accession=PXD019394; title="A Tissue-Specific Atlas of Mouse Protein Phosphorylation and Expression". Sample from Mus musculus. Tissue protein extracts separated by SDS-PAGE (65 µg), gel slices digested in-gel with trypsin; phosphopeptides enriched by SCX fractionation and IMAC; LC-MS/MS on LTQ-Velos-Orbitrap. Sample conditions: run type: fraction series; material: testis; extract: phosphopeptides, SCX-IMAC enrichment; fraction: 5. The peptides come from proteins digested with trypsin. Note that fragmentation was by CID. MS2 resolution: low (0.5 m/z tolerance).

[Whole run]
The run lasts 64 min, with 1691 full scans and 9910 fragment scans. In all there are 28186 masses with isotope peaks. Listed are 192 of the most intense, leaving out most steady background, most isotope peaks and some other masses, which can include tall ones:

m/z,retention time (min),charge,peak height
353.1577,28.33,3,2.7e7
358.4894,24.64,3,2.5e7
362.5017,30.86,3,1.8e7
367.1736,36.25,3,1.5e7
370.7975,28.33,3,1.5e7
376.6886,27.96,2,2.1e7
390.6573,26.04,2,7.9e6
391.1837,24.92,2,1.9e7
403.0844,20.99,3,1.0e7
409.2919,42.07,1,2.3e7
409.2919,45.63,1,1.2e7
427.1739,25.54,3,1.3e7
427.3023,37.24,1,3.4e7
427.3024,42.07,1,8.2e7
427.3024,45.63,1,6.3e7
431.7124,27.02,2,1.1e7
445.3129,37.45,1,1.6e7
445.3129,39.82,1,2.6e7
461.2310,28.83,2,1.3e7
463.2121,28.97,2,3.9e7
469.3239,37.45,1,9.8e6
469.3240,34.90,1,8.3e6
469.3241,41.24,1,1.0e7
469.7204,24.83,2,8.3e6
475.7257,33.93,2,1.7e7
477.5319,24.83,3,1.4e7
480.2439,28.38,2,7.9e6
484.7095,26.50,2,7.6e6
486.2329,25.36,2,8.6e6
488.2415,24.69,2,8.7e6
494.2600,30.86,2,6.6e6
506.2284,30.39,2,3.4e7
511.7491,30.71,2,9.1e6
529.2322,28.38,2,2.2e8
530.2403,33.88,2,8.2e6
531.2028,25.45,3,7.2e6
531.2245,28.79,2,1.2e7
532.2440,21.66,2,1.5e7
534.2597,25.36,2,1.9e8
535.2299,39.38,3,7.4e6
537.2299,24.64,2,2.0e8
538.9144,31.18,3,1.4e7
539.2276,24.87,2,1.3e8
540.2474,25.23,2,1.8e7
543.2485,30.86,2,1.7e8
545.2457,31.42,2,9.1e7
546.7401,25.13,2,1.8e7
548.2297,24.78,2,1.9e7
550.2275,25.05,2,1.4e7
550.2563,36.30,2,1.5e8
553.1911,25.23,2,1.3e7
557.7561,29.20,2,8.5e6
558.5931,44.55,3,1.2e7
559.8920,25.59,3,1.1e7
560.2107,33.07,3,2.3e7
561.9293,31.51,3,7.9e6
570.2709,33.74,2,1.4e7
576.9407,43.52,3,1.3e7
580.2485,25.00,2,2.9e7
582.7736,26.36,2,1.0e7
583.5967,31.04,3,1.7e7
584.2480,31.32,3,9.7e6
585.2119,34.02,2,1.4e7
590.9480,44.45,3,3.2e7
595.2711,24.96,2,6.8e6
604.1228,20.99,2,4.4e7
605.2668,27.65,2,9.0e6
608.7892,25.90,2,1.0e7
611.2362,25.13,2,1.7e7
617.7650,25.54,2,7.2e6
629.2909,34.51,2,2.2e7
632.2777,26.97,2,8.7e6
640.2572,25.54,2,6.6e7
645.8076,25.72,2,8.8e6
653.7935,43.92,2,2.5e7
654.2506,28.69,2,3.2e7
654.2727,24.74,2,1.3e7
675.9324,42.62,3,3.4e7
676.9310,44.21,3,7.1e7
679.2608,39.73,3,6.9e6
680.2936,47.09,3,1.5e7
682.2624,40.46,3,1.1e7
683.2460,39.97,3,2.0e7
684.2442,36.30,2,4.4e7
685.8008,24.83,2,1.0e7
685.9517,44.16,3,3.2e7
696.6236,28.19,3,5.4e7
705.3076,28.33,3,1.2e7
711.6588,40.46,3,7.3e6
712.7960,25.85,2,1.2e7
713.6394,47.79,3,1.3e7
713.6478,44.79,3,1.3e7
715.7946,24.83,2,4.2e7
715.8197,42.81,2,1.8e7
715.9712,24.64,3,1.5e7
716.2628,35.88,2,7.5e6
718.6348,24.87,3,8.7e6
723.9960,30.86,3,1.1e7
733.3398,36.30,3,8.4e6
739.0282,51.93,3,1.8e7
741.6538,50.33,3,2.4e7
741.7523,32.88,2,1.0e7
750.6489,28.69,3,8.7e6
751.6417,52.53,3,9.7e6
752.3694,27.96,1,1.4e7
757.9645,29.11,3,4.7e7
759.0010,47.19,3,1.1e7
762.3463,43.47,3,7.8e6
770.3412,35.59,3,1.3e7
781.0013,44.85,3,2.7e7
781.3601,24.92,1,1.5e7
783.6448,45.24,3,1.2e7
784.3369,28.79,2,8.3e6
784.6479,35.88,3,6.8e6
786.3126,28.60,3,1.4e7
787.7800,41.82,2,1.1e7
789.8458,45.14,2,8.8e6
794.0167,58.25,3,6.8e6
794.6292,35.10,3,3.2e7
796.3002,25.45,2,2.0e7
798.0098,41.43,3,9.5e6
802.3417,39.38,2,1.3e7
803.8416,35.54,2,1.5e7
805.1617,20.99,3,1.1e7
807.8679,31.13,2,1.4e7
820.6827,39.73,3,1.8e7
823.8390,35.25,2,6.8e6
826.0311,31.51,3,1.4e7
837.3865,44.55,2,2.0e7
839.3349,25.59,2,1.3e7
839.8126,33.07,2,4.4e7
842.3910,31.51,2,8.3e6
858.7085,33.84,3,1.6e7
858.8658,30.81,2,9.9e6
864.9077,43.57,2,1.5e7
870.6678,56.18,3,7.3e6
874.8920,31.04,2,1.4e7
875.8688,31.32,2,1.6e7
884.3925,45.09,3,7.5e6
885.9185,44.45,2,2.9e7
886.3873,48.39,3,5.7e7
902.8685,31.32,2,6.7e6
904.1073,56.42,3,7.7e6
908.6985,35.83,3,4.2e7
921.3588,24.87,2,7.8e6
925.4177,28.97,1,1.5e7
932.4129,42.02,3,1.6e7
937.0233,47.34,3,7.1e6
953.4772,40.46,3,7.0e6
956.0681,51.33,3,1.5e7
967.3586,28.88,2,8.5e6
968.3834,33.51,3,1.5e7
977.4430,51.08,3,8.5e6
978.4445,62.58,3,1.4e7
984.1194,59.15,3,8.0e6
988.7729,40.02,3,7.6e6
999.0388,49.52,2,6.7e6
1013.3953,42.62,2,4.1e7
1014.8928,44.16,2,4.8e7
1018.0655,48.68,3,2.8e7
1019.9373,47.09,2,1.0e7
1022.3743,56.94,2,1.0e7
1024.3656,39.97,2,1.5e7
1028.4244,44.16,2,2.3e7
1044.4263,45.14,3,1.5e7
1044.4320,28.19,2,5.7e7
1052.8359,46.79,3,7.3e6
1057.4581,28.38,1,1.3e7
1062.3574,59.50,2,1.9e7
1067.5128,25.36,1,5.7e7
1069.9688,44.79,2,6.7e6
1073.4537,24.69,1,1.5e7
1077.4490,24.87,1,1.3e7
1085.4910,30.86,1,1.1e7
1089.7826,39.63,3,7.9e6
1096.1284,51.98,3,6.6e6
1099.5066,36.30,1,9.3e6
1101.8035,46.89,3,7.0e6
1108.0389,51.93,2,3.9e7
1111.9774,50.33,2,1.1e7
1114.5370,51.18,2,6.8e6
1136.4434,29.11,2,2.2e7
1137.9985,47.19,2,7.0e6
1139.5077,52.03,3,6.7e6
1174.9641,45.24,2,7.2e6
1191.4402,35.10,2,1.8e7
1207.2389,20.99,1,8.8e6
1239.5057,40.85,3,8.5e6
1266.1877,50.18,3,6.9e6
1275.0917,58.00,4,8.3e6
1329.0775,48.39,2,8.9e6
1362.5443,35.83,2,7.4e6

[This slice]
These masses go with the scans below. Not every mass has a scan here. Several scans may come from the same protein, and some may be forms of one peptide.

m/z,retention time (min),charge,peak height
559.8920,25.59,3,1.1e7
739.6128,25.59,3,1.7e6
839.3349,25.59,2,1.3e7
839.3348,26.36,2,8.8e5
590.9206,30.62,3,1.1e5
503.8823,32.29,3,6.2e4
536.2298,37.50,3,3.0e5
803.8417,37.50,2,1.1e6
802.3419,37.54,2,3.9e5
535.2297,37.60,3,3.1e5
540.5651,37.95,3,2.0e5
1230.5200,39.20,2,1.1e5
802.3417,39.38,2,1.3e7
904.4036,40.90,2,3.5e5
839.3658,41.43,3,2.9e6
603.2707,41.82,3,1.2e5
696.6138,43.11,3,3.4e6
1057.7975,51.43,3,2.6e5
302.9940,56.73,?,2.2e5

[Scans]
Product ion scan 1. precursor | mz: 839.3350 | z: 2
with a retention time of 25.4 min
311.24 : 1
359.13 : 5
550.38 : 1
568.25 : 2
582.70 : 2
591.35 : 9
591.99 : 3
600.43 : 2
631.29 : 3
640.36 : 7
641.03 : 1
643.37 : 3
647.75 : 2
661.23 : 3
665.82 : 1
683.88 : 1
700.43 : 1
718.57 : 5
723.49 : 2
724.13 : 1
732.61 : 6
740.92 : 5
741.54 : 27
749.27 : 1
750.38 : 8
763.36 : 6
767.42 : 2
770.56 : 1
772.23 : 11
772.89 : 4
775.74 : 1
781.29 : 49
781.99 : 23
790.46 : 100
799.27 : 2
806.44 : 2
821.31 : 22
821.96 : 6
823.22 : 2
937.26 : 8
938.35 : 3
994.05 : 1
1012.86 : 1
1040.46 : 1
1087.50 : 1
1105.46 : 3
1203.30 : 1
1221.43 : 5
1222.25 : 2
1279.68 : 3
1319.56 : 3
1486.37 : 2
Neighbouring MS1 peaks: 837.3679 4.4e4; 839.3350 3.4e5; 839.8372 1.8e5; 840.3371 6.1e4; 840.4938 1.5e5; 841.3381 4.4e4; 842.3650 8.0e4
Peptide matches:
1) SGSS[Phospho]PGLRDGSGT[Phospho]PSR [leaning, 80%]
2) SGS[Phospho]SPGLRDGSGT[Phospho]PSR [doubtful, 10%]
Ions assigned for the leading candidate: 359.13 [y(3) +PSR]; 741.54 [y(7)]; 1279.68 [y(12)]; 640.36 [y(12)^2+]; 937.26 [b(9)]; 1319.56 [b(13)]; 643.37 [y(7)-H3PO4]; 582.70 [y(11)-H2O^2+]; 591.35 [y(12)-H3PO4^2+]; 631.29 [y(12)-H2O^2+]; 718.57 [y(14)-H3PO4^2+]; 568.25 [b(7)-H3PO4]; 1040.46 [b(12)-H3PO4]; 1221.43 [b(13)-H3PO4]; 790.46 [prec-H3PO4^2+]; 938.35 [b(9) iso1]; 1222.25 [b(13)-H3PO4 iso1]

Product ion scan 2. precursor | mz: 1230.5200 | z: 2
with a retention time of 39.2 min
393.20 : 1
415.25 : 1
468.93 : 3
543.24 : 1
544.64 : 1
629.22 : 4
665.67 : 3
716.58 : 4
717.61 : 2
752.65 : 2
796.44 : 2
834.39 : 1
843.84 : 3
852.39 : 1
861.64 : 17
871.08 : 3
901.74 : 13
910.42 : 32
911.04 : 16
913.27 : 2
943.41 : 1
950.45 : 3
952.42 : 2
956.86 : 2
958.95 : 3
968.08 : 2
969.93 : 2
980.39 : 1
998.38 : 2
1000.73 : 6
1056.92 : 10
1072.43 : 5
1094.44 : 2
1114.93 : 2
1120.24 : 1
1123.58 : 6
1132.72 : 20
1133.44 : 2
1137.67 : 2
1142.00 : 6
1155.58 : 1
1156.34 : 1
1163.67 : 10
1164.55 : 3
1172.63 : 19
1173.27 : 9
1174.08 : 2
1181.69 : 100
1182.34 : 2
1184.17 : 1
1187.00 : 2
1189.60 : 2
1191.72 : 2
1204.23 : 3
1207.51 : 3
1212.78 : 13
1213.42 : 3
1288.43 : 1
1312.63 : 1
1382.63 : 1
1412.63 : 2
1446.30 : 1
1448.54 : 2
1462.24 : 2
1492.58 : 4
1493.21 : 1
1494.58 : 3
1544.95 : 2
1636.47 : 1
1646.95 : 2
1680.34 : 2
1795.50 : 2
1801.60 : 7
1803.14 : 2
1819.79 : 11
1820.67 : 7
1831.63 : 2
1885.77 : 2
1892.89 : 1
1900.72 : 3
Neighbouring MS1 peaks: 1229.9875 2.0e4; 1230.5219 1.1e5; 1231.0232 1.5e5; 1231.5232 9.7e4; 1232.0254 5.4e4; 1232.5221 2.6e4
Peptide matches:
1) SMLQT[Phospho]PPDQNLSGSKS[Phospho]PC[Carbamidomethyl]PQK [tentative, 60%]
2) SMLQT[Phospho]PPDQNLSGS[Phospho]KSPC[Carbamidomethyl]PQK [doubtful, 25%]
3) SMLQT[Phospho]PPDQNLS[Phospho]GSKSPC[Carbamidomethyl]PQK [doubtful, 10%]
Ions assigned for the leading candidate: 629.22 [y(5)]; 796.44 [y(6) +S[Phospho]]; 1819.79 [y(16)]; 910.42 [y(16)^2+]; 950.45 [b(8)]; 1137.67 [y(10)-H2O]; 1412.63 [y(13)-H3PO4]; 1492.58 [y(13)-H2O]; 901.74 [y(16)-H2O^2+]; 1072.43 [y(19)-H3PO4^2+]; 543.24 [b(5)-H3PO4]; 852.39 [b(8)-H3PO4]; 980.39 [b(9)-H3PO4]; 1094.44 [b(10)-H3PO4]; 1207.51 [b(11)-H3PO4]; 1900.72 [a(17)]; 861.64 [y(16)-H3PO4^2+ or y(15)^2+]; 1181.69 [prec-H3PO4^2+]; 1820.67 [y(16) iso1]

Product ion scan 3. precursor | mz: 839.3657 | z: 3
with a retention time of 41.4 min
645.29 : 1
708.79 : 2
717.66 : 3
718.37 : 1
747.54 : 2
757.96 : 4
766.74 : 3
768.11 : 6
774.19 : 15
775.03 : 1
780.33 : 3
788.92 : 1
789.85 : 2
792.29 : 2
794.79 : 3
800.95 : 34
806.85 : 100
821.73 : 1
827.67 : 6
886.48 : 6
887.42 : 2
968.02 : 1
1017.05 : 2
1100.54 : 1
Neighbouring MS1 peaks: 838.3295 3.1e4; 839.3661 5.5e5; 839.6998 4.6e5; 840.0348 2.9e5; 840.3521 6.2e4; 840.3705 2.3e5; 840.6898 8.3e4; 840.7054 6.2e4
Peptide matches:
1) SQTS[Phospho]PKGS[Phospho]LSRSSS[Phospho]PVTELTAR [doubtful, 15%]
2) S[Phospho]QTS[Phospho]PKGSLSRSSS[Phospho]PVTELTAR [doubtful, 15%]
3) SQTS[Phospho]PKGSLS[Phospho]RSSS[Phospho]PVTELTAR [doubtful, 5%]
Ions assigned for the leading candidate: 768.11 [y(20)^3+]; 766.74 [b(7)]; 806.85 [prec-H3PO4^3+]

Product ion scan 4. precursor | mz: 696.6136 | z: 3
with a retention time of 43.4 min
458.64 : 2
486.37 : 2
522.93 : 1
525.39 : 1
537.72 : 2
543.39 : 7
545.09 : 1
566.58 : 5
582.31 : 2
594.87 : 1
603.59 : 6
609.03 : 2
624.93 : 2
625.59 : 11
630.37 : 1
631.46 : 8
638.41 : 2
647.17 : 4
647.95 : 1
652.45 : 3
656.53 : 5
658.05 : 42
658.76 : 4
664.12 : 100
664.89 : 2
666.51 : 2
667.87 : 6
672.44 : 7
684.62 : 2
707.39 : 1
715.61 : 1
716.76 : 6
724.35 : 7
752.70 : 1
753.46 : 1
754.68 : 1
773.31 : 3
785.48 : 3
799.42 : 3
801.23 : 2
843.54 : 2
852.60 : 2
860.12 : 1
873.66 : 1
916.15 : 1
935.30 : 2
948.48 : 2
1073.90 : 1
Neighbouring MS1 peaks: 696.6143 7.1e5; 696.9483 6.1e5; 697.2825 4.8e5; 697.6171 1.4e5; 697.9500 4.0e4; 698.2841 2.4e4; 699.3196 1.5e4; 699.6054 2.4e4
Peptide matches:
1) S[Phospho]RS[Phospho]SS[Phospho]PDSKMELGTPLR [tentative, 40%]
2) SRS[Phospho]S[Phospho]S[Phospho]PDSKMELGTPLR [doubtful, 25%]
3) S[Phospho]RSS[Phospho]S[Phospho]PDSKMELGTPLR [doubtful, 20%]
4) S[Phospho]RS[Phospho]S[Phospho]SPDSKMELGTPLR [doubtful, 10%]
Ions assigned for the leading candidate: 543.39 [y(5)]; 656.53 [y(6) +L]; 785.48 [y(7) +E]; 566.58 [y(10)^2+ +SKM]; 672.44 [y(12)^2+ +PD]; 799.42 [y(14)^2+ +SS[Phospho]]; 652.45 [b(10)^2+]; 716.76 [b(11)^2+ +E]; 773.31 [b(12)^2+ +L]; 638.41 [y(6)-H2O]; 647.17 [b(5)-H3PO4]; 603.59 [b(10)-H3PO4^2+]; 667.87 [b(11)-H3PO4^2+]; 724.35 [b(12)-H3PO4^2+]; 664.12 [prec-H3PO4^3+]

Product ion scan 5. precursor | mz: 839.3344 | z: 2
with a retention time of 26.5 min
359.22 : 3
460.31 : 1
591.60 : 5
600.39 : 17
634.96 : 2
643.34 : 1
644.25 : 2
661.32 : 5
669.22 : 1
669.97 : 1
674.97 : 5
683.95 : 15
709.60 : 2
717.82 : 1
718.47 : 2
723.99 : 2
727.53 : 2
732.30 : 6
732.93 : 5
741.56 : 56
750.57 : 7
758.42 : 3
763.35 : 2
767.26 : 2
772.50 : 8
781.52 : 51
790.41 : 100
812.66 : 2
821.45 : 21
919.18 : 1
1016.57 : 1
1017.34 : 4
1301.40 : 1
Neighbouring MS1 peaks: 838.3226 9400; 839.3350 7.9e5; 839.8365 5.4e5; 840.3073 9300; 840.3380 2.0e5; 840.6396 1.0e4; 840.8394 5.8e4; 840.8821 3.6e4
Peptide matches:
1) SGS[Phospho]S[Phospho]PGLRDGSGTPSR [leaning, 80%]
2) S[Phospho]GSS[Phospho]PGLRDGSGTPSR [doubtful, 10%]
Ions assigned for the leading candidate: 359.22 [y(3) +PSR]; 661.32 [y(7)]; 600.39 [y(12)^2+]; 683.95 [y(13)^2+ +S[Phospho]]; 767.26 [y(14)^2+ +S[Phospho]]; 1017.34 [b(9)]; 644.25 [y(7)-NH3]; 674.97 [y(13)-H2O^2+]; 1301.40 [b(13)-H2O]; 790.41 [prec-H3PO4^2+]

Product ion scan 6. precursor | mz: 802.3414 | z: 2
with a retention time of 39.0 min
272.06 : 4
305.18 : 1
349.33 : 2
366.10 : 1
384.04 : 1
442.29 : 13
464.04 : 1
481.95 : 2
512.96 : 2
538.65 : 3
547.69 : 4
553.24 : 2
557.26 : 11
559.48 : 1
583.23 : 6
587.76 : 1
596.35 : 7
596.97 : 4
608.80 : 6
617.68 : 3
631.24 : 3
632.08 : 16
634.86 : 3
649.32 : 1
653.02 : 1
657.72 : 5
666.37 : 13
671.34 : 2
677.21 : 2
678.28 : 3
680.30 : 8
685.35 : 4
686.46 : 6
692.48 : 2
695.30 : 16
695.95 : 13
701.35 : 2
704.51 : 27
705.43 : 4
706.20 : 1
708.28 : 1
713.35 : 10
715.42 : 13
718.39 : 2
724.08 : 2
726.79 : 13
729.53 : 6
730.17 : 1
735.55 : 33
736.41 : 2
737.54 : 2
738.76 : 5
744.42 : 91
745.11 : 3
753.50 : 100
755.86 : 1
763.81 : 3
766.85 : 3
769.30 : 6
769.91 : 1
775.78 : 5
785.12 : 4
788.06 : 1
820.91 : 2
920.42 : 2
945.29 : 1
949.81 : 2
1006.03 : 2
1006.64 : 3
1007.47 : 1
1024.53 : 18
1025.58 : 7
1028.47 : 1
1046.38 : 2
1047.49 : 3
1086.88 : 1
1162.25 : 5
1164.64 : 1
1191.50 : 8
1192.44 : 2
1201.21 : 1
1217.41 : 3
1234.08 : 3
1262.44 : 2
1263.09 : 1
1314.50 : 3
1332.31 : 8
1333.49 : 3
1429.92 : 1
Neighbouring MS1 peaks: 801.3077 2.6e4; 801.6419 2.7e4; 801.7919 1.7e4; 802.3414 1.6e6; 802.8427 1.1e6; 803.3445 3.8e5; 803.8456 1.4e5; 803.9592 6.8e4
Peptide matches:
1) SSS[Phospho]AS[Phospho]PELKDGLPR [tentative, 50%]
2) S[Phospho]SSAS[Phospho]PELKDGLPR [tentative, 40%]
3) SS[Phospho]SAS[Phospho]PELKDGLPR [doubtful, 5%]
Ions assigned for the leading candidate: 272.06 [y(2) +PR]; 442.29 [y(4) +GL]; 557.26 [y(5) +D]; 685.35 [y(6) +K]; 1024.53 [y(9) +PEL]; 1191.50 [y(10) +S[Phospho]]; 596.35 [y(10)^2+]; 632.08 [y(11)^2+ +A]; 1162.25 [b(10)]; 1332.31 [b(12) +GL]; 1006.64 [y(9)-H2O]; 1164.64 [y(11)-H3PO4]; 481.95 [b(5)-H3PO4]; 1314.50 [b(12)-H2O]; 617.68 [b(12)-H3PO4^2+]; 666.37 [b(13)-H3PO4^2+ or y(12)-H3PO4^2+]; 715.42 [y(12)^2+ or b(13)^2+]; 753.50 [prec-H3PO4^2+]; 1025.58 [y(9) iso1]; 1192.44 [y(10) iso1]; 1333.49 [b(12) iso1]

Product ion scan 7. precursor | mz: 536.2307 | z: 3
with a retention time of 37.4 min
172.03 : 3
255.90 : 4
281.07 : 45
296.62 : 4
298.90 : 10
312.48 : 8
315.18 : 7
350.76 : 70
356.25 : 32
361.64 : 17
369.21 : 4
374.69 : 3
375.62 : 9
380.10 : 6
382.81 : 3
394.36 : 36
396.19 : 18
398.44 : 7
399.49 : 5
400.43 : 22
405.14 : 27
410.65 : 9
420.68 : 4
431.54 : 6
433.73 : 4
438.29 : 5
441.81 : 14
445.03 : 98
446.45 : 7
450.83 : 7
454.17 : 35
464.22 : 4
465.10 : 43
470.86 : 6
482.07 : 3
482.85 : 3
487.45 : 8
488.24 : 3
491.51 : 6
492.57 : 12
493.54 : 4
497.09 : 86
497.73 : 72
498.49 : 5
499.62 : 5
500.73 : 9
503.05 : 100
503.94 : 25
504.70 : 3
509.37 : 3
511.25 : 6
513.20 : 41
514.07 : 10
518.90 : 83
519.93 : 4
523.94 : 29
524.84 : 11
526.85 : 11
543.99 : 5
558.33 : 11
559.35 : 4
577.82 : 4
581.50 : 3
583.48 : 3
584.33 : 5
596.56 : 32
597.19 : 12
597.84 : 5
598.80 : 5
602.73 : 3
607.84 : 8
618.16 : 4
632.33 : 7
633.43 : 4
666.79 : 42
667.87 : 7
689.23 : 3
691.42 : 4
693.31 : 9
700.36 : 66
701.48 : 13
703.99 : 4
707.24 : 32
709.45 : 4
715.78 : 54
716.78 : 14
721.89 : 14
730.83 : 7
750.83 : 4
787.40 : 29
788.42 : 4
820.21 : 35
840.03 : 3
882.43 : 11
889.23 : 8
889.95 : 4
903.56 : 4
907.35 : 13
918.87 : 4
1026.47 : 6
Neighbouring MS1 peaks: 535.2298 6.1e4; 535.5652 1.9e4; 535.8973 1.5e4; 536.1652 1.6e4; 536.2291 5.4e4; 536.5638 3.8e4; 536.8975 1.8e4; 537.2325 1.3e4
Peptide matches:
1) RS[Phospho]S[Phospho]SELSPEVVEK [tentative, 60%]
2) RSS[Phospho]S[Phospho]ELSPEVVEK [doubtful, 20%]
3) RS[Phospho]SS[Phospho]ELSPEVVEK [doubtful, 15%]
Ions assigned for the leading candidate: 700.36 [y(6)]; 350.76 [y(6)^2+]; 787.40 [y(7) +S]; 394.36 [y(7)^2+]; 450.83 [y(8)^2+ +L]; 707.24 [b(5)]; 820.21 [b(6) +L]; 410.65 [b(6)^2+]; 907.35 [b(7) +S]; 454.17 [b(7)^2+]; 503.05 [b(8)^2+ +P]; 730.83 [b(12)^2+]; 441.81 [y(8)-H2O^2+]; 361.64 [b(6)-H3PO4^2+]; 405.14 [b(7)-H3PO4^2+]; 558.33 [b(9)-H2O^2+]; 607.84 [b(10)-H2O^2+]; 721.89 [b(12)-H2O^2+]; 701.48 [y(6) iso1]; 788.42 [y(7) iso1]

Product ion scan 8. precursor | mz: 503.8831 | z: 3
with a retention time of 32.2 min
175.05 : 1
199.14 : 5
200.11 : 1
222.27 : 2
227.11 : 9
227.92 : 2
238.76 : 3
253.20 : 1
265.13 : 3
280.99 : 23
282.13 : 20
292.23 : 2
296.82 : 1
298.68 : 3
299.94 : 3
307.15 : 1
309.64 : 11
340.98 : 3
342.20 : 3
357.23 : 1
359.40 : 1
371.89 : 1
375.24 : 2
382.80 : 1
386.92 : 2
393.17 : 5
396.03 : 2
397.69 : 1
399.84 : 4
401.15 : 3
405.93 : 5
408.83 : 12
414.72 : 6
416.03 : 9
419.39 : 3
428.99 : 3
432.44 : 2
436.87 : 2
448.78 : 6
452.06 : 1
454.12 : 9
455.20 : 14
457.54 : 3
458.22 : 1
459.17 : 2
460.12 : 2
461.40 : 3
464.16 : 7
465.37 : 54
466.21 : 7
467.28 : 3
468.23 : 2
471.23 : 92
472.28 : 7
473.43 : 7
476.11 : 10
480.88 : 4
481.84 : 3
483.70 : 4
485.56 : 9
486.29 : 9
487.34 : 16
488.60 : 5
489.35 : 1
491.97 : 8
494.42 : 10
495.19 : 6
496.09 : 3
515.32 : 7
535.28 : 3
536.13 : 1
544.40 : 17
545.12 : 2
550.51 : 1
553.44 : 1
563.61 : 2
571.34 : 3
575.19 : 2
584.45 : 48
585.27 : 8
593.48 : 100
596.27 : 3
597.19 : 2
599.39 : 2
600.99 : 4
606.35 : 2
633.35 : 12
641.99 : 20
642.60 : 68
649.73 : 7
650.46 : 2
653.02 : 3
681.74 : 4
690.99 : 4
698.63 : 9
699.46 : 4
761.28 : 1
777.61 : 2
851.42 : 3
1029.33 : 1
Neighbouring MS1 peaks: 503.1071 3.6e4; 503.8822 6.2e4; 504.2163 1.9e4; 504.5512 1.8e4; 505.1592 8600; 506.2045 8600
Peptide matches:
1) ILS[Phospho]SDES[Phospho]LRSSR [tentative, 55%]
2) ILSS[Phospho]DES[Phospho]LRSSR [doubtful, 25%]
3) ILS[Phospho]SDESLRSS[Phospho]R [doubtful, 10%]
Ions assigned for the leading candidate: 309.64 [y(5)^2+]; 393.17 [y(6)^2+ +S[Phospho]]; 515.32 [y(8)^2+ +DE]; 642.60 [y(10)^2+ +S[Phospho]S]; 698.63 [y(11)^2+ +L]; 227.11 [b(2) +IL]; 596.27 [b(5) +S[Phospho]SD]; 487.34 [y(4)-H2O]; 408.83 [y(7)-H3PO4^2+]; 593.48 [y(10)-H3PO4^2+]; 633.35 [y(10)-H2O^2+]; 454.12 [b(8)-H3PO4^2+]; 494.42 [b(8)-H2O^2+]; 199.14 [a(2)]; 471.23 [prec-H3PO4^3+]

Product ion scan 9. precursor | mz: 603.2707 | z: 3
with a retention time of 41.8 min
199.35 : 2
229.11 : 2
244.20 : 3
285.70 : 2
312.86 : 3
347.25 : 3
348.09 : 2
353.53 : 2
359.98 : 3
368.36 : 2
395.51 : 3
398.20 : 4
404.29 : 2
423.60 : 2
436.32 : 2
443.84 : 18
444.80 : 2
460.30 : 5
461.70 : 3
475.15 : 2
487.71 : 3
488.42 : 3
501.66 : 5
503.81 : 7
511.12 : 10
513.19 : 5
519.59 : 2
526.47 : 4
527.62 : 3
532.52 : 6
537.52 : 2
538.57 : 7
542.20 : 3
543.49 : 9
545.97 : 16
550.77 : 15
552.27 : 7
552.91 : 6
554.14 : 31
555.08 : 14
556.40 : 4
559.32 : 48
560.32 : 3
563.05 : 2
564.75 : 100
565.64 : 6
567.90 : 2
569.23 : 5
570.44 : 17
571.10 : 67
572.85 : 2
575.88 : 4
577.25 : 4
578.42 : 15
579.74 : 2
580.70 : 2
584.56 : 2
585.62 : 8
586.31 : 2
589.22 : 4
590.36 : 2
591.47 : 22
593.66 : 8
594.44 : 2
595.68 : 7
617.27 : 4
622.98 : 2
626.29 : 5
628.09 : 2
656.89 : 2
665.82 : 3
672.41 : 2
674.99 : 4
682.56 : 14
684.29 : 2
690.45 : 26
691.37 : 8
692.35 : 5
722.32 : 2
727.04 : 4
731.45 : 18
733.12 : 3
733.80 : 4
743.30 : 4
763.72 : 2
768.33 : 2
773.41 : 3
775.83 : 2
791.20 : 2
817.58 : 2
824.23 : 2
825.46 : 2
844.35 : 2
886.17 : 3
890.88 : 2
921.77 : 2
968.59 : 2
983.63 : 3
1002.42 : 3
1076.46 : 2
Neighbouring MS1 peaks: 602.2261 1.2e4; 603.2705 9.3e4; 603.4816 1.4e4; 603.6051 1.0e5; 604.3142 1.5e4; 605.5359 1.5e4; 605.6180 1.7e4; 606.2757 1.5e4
Peptide matches:
1) GSLS[Phospho]RSSS[Phospho]PVTELTAR [doubtful, 35%]
2) GS[Phospho]LSRSSS[Phospho]PVTELTAR [doubtful, 25%]
3) GSLS[Phospho]RSS[Phospho]SPVTELTAR [doubtful, 10%]
4) GS[Phospho]LSRSS[Phospho]SPVTELTAR [doubtful, 5%]
Ions assigned for the leading candidate: 347.25 [y(3) +TAR]; 460.30 [y(4) +L]; 589.22 [y(5) +E]; 690.45 [y(6) +T]; 443.84 [y(8)^2+ +PV]; 559.32 [b(10)^2+]; 731.45 [b(13)^2+ +TEL]; 672.41 [y(6)-H2O]; 578.42 [y(15)-H2O^3+]; 285.70 [b(6)-H3PO4^2+]; 824.23 [b(8)-H3PO4]; 511.12 [b(10)-H3PO4^2+]; 550.77 [b(10)-H2O^2+]; 682.56 [b(13)-H3PO4^2+]; 733.12 [b(14)-H3PO4^2+]; 590.36 [y(5) iso1]; 691.37 [y(6) iso1]

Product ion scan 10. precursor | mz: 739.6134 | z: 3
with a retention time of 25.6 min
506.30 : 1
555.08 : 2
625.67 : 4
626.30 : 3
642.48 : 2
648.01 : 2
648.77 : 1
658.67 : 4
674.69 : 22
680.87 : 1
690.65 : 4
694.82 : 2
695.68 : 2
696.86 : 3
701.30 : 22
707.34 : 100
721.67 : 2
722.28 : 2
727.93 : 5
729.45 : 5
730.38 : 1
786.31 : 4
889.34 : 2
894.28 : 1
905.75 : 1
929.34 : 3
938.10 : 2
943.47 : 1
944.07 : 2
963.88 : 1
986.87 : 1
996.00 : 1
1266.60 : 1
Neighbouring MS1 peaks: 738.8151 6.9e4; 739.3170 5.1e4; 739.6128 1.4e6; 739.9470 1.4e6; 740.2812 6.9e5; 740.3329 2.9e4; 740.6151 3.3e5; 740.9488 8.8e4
Peptide matches:
1) [Acetyl]-SDSGEQNYGERES[Phospho]RS[Phospho]ASR [tentative, 50%]
2) [Acetyl]-SDSGEQNYGERES[Phospho]RSAS[Phospho]R [doubtful, 15%]
3) [Acetyl]-SDSGEQNYGERESRS[Phospho]AS[Phospho]R [doubtful, 15%]
Ions assigned for the leading candidate: 729.45 [y(11)^2+]; 786.31 [y(12)^2+ +N]; 696.86 [y(17)^3+]; 625.67 [y(16)-H3PO4^3+]; 929.34 [b(16)-H3PO4^2+]; 707.34 [prec-H3PO4^3+]

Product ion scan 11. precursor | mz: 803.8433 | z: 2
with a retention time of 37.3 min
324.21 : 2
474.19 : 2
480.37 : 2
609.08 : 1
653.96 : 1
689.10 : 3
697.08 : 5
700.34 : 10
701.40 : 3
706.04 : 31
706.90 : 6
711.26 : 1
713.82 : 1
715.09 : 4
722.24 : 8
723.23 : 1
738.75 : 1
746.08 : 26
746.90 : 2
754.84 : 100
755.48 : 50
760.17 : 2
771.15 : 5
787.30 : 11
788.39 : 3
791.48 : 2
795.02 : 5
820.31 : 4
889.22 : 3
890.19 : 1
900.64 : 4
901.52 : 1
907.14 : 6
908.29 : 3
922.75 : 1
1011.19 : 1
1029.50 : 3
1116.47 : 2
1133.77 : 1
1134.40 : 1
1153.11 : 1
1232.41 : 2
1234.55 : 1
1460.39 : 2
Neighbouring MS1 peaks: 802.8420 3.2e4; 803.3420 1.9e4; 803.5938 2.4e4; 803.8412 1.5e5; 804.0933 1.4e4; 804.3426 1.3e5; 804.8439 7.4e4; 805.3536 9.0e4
Peptide matches:
1) RS[Phospho]S[Phospho]SELSPEVVEK [tentative, 60%]
2) RS[Phospho]SS[Phospho]ELSPEVVEK [doubtful, 25%]
3) RSS[Phospho]S[Phospho]ELSPEVVEK [doubtful, 10%]
Ions assigned for the leading candidate: 700.34 [y(6)]; 787.30 [y(7) +S]; 900.64 [y(8) +L]; 1029.50 [y(9) +E]; 324.21 [b(2) +RS[Phospho]]; 820.31 [b(6)]; 907.14 [b(7) +S]; 1232.41 [b(10) +PEV]; 1460.39 [b(12) +VE]; 609.08 [b(5)-H3PO4]; 689.10 [b(5)-H2O]; 722.24 [b(6)-H3PO4]; 889.22 [b(7)-H2O]; 1134.40 [b(10)-H3PO4]; 754.84 [prec-H3PO4^2+]; 795.02 [prec-H2O^2+]; 701.40 [y(6) iso1]; 723.23 [b(6)-H3PO4 iso1]; 788.39 [y(7) iso1]; 901.52 [y(8) iso1]; 908.29 [b(7) iso1]

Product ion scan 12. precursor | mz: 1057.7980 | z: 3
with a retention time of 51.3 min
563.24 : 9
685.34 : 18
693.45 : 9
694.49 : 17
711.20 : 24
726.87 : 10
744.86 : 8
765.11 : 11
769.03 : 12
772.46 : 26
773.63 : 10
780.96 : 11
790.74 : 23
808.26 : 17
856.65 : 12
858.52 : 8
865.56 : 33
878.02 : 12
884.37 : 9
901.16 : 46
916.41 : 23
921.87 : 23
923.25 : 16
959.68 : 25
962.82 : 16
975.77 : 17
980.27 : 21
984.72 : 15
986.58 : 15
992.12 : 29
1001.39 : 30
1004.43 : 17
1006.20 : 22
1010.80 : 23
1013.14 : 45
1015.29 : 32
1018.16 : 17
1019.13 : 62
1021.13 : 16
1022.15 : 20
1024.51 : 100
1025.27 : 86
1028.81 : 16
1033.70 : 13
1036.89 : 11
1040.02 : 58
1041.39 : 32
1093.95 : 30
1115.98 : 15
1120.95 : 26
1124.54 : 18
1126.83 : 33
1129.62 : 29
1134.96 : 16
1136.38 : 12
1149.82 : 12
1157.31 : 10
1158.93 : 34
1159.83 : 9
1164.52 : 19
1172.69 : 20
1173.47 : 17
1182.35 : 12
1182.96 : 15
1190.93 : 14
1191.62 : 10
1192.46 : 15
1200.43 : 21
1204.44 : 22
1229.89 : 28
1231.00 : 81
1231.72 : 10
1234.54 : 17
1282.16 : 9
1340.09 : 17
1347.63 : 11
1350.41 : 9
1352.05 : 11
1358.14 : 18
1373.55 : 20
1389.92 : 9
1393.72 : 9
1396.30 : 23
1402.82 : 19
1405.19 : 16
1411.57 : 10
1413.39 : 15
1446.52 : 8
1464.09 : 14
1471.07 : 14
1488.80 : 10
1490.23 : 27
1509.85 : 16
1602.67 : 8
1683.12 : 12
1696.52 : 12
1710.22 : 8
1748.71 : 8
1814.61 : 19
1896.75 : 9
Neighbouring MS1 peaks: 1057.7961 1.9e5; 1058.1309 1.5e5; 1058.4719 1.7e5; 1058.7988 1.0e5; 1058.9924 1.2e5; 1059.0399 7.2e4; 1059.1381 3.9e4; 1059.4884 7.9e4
Peptide matches:
1) GHTQTWPDTS[Phospho]S[Phospho]PEVMQTQVESPLLQSK [fairly confident, 85%]
2) GHTQTWPDT[Phospho]SS[Phospho]PEVMQTQVESPLLQSK [doubtful, 10%]
Ions assigned for the leading candidate: 685.34 [y(6)]; 772.46 [y(7) +S]; 901.16 [y(8) +E]; 1488.80 [y(13)]; 744.86 [y(13)^2+]; 1231.00 [y(21)^2+]; 711.20 [b(6)]; 808.26 [b(7) +P]; 1024.51 [b(9) +DT]; 1814.61 [b(15)]; 1200.43 [b(20)^2+]; 923.25 [b(8) or b(16)-H3PO4^2+]; 1182.35 [y(21)-H3PO4^2+ or y(20)^2+]; 1191.62 [b(10) or b(20)-H2O^2+]; 773.63 [y(7) iso1]

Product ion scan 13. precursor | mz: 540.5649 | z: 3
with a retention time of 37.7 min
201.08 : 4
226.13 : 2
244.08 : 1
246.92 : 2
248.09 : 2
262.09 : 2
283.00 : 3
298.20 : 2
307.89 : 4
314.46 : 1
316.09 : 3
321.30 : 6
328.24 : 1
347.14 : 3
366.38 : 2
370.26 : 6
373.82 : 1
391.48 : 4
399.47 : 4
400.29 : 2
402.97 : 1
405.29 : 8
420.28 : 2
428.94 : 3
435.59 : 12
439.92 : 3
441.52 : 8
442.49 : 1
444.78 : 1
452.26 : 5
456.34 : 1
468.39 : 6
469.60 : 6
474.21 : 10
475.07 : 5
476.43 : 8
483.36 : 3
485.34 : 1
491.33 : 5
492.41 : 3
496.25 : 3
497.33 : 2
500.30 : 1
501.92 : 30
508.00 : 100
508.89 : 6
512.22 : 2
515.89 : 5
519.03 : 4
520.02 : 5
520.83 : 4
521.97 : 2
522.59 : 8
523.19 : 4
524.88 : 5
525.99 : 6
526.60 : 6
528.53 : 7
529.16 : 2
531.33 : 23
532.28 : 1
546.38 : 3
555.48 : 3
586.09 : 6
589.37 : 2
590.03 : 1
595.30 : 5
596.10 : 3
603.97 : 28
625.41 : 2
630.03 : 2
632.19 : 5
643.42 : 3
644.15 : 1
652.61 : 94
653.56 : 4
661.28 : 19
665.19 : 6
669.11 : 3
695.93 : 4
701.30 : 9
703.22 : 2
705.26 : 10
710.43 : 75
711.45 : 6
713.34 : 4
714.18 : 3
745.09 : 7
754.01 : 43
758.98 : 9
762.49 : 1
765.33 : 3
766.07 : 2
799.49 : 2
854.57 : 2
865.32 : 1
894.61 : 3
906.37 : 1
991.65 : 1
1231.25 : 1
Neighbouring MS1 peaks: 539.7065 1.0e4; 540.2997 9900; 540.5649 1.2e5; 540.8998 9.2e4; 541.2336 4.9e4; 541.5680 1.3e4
Peptide matches:
1) ISDPLTSS[Phospho]PGRS[Phospho]SR [tentative, 60%]
2) ISDPLTSS[Phospho]PGRSS[Phospho]R [doubtful, 30%]
Ions assigned for the leading candidate: 652.61 [y(11)^2+]; 435.59 [y(11)^3+]; 710.43 [y(12)^2+ +D]; 474.21 [y(12)^3+]; 754.01 [y(13)^2+ +S]; 201.08 [b(2) +IS]; 316.09 [b(3) +D]; 555.48 [y(10)-H3PO4^2+]; 661.28 [y(12)-H3PO4^2+]; 701.30 [y(12)-H2O^2+]; 705.26 [y(13)-H3PO4^2+]; 298.20 [b(3)-H2O]; 441.52 [b(8)^2+ or y(12)-H3PO4^3+]; 603.97 [y(11)-H3PO4^2+ or y(10)^2+]; 508.00 [prec-H3PO4^3+]

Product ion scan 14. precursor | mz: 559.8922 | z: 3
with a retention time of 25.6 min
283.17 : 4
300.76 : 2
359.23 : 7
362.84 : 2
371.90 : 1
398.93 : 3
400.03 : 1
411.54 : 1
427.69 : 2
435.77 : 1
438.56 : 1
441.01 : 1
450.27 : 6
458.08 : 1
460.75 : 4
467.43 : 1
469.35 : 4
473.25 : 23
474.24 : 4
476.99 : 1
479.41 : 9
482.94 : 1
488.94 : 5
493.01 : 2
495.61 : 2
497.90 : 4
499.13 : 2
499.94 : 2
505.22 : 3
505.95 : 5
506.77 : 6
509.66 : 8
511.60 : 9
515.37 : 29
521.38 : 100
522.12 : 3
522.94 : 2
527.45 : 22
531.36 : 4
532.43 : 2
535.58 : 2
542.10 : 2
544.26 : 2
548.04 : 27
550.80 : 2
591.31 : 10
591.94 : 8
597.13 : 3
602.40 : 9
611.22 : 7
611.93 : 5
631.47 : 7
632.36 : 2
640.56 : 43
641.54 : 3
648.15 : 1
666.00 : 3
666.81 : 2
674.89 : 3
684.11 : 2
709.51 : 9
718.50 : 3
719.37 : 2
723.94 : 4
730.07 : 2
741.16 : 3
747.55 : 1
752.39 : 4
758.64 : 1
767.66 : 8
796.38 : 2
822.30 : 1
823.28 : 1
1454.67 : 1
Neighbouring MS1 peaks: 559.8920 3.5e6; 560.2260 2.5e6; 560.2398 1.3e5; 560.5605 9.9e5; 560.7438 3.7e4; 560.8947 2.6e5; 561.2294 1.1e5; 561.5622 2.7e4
Peptide matches:
1) SGSS[Phospho]PGLRDGSGT[Phospho]PSR [fairly confident, 90%]
2) SGSS[Phospho]PGLRDGS[Phospho]GTPSR [doubtful, 5%]
Ions assigned for the leading candidate: 359.23 [y(3) +PSR]; 597.13 [y(5) +GT[Phospho]]; 741.16 [y(7) +GS]; 506.77 [y(9)^2+ +RD]; 591.94 [y(11)^2+ +GL]; 640.56 [y(12)^2+ +P]; 723.94 [y(13)^2+ +S[Phospho]]; 767.66 [y(14)^2+ +S]; 398.93 [b(4)]; 822.30 [b(8)]; 469.35 [b(9)^2+ +D]; 752.39 [b(15)^2+]; 522.12 [y(4)-H2O]; 591.31 [y(12)-H3PO4^2+]; 631.47 [y(12)-H2O^2+]; 674.89 [y(13)-H3PO4^2+]; 718.50 [y(14)-H3PO4^2+]; 479.41 [y(14)-H3PO4^3+]; 362.84 [b(8)-H3PO4^2+]; 611.22 [b(13)-H3PO4^2+]; 527.45 [prec-H3PO4^3+]; 400.03 [b(4) iso1]

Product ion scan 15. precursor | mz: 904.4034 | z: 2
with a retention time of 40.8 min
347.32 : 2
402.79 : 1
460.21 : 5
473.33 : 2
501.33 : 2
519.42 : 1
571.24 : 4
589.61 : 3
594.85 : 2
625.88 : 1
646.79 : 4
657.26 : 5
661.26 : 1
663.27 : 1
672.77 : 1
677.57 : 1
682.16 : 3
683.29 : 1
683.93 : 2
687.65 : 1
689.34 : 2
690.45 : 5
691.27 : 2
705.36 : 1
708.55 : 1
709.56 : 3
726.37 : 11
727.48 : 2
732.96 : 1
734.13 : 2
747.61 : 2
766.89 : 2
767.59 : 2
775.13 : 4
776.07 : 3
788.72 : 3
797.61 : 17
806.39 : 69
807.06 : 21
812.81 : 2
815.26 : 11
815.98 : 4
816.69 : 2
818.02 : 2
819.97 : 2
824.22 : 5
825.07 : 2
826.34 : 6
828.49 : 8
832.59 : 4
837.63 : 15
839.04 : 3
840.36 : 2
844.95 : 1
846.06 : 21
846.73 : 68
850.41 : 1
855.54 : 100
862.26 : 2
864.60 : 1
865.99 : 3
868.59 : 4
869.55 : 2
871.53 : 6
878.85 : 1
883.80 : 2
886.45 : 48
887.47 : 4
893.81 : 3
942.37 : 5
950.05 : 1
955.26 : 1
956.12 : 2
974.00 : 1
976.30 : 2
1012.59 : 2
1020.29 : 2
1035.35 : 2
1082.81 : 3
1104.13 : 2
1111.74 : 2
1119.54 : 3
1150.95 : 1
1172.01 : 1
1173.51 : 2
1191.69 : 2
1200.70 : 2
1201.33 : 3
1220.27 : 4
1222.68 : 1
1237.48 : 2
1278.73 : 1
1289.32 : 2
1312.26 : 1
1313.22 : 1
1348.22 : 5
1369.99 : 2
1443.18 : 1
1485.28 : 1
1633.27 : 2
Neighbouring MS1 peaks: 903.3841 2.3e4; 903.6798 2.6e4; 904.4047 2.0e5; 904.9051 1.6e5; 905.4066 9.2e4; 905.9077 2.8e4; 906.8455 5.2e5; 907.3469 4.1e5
Peptide matches:
1) GSLSRSS[Phospho]S[Phospho]PVTELTAR [leaning, 80%]
2) GSLSRS[Phospho]SS[Phospho]PVTELTAR [doubtful, 15%]
Ions assigned for the leading candidate: 460.21 [y(4)]; 690.45 [y(6) +TE]; 886.45 [y(8) +PV]; 832.59 [y(14)^2+]; 501.33 [b(5)]; 1035.35 [y(9)-H2O]; 657.26 [b(7)-H3PO4]; 824.22 [b(8)-H3PO4]; 1020.29 [b(10)-H3PO4]; 1201.33 [b(11)-H2O]; 855.54 [prec-H3PO4^2+]; 691.27 [y(6) iso1]; 825.07 [b(8)-H3PO4 iso1]; 887.47 [y(8) iso1]

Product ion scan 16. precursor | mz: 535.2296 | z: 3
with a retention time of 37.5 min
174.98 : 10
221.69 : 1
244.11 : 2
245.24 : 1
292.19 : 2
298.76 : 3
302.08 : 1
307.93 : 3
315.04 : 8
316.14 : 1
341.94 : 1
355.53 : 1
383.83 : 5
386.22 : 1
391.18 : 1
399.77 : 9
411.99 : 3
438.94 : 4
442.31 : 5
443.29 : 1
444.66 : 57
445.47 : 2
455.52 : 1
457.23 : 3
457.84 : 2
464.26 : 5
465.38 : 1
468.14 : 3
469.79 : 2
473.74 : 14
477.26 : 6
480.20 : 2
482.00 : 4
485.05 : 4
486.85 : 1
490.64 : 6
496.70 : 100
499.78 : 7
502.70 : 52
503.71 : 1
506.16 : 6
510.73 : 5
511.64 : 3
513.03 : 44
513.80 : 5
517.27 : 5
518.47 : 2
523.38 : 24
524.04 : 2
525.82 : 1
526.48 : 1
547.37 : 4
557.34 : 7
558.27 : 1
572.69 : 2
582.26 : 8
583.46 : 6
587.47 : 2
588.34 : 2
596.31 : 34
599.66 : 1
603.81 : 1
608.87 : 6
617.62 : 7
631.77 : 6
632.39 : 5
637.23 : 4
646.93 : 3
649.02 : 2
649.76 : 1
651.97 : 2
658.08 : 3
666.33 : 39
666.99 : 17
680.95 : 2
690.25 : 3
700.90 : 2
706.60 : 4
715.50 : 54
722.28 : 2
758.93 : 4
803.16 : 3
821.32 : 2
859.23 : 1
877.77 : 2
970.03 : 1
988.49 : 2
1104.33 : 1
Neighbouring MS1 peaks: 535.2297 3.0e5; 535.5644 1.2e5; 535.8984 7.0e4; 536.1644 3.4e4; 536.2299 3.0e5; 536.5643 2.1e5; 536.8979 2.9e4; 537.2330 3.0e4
Peptide matches:
1) SSS[Phospho]AS[Phospho]PELKDGLPR [fairly confident, 90%]
Ions assigned: 442.31 [y(4)]; 557.34 [y(5) +D]; 399.77 [y(7)^2+ +LK]; 464.26 [y(8)^2+ +E]; 513.03 [y(9)^2+ +P]; 596.31 [y(10)^2+ +S[Phospho]]; 631.77 [y(11)^2+ +A]; 758.93 [y(13)^2+ +SS[Phospho]]; 666.99 [b(12)^2+]; 547.37 [y(10)-H3PO4^2+]; 473.74 [y(13)-H3PO4^3+]; 315.04 [b(4)-H3PO4]; 482.00 [b(5)-H3PO4]; 821.32 [b(8)-H3PO4]; 617.62 [b(12)-H3PO4^2+]; 174.98 [y(1) or b(2)]; 666.33 [b(13)-H3PO4^2+ or y(12)-H3PO4^2+]; 715.50 [y(12)^2+ or b(13)^2+]; 502.70 [prec-H3PO4^3+]; 443.29 [y(4) iso1]; 558.27 [y(5) iso1]

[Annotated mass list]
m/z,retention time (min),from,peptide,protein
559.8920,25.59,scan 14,SGSS[Phospho]PGLRDGSGT[Phospho]PSR (site uncertain),Srrm2
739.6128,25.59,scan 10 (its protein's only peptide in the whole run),[Acetyl]-SDSGEQNYGERES[Phospho]RS[Phospho]ASR (only a guess),"Tra2b, if the peptide is right (rests on one peptide)"
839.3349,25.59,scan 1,SGSS[Phospho]PGLRDGSGT[Phospho]PSR (site uncertain),Srrm2
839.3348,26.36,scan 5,SGS[Phospho]S[Phospho]PGLRDGSGTPSR (site uncertain),Srrm2
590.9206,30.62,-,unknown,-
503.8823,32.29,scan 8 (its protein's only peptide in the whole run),ILS[Phospho]SDES[Phospho]LRSSR (site uncertain),Lrrk2 (rests on one peptide)
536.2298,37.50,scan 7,RS[Phospho]S[Phospho]SELSPEVVEK (site uncertain),Srrm2
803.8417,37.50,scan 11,RS[Phospho]S[Phospho]SELSPEVVEK (site uncertain),Srrm2
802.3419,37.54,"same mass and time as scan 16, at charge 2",SSS[Phospho]AS[Phospho]PELKDGLPR,Srrm2
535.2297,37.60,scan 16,SSS[Phospho]AS[Phospho]PELKDGLPR,Srrm2
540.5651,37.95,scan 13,ISDPLTSS[Phospho]PGRS[Phospho]SR (site uncertain),Mcm2
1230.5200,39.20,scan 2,SMLQT[Phospho]PPDQNLSGSKS[Phospho]PC[Carbamidomethyl]PQK (site uncertain),Srrm2
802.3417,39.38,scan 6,SSS[Phospho]AS[Phospho]PELKDGLPR (site uncertain),Srrm2
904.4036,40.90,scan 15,GSLSRSS[Phospho]S[Phospho]PVTELTAR (site uncertain),Srrm2
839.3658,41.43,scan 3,SQTS[Phospho]PKGS[Phospho]LSRSSS[Phospho]PVTELTAR (only a guess),"Srrm2, if the peptide is right"
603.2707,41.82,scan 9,GSLS[Phospho]RSSS[Phospho]PVTELTAR (only a guess),"Srrm2, if the peptide is right"
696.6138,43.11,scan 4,S[Phospho]RS[Phospho]SS[Phospho]PDSKMELGTPLR (site uncertain),Srrm2
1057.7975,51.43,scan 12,GHTQTWPDTS[Phospho]S[Phospho]PEVMQTQVESPLLQSK (site uncertain),Srrm2
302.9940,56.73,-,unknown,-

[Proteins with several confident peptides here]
- Scans 1, 2, 4, 5, 6, 7, 11, 12, 14, 15 and 16: 7 peptides of Serine/arginine repetitive matrix protein 2 (Srrm2, Q8BTI8). These scans cover residues 942-958, 969-989, 1028-1054, 1061-1076, 1337-1349, 1376-1389 and 1397-1412 of its 2703 residues. Scans 3 and 9 may belong here too.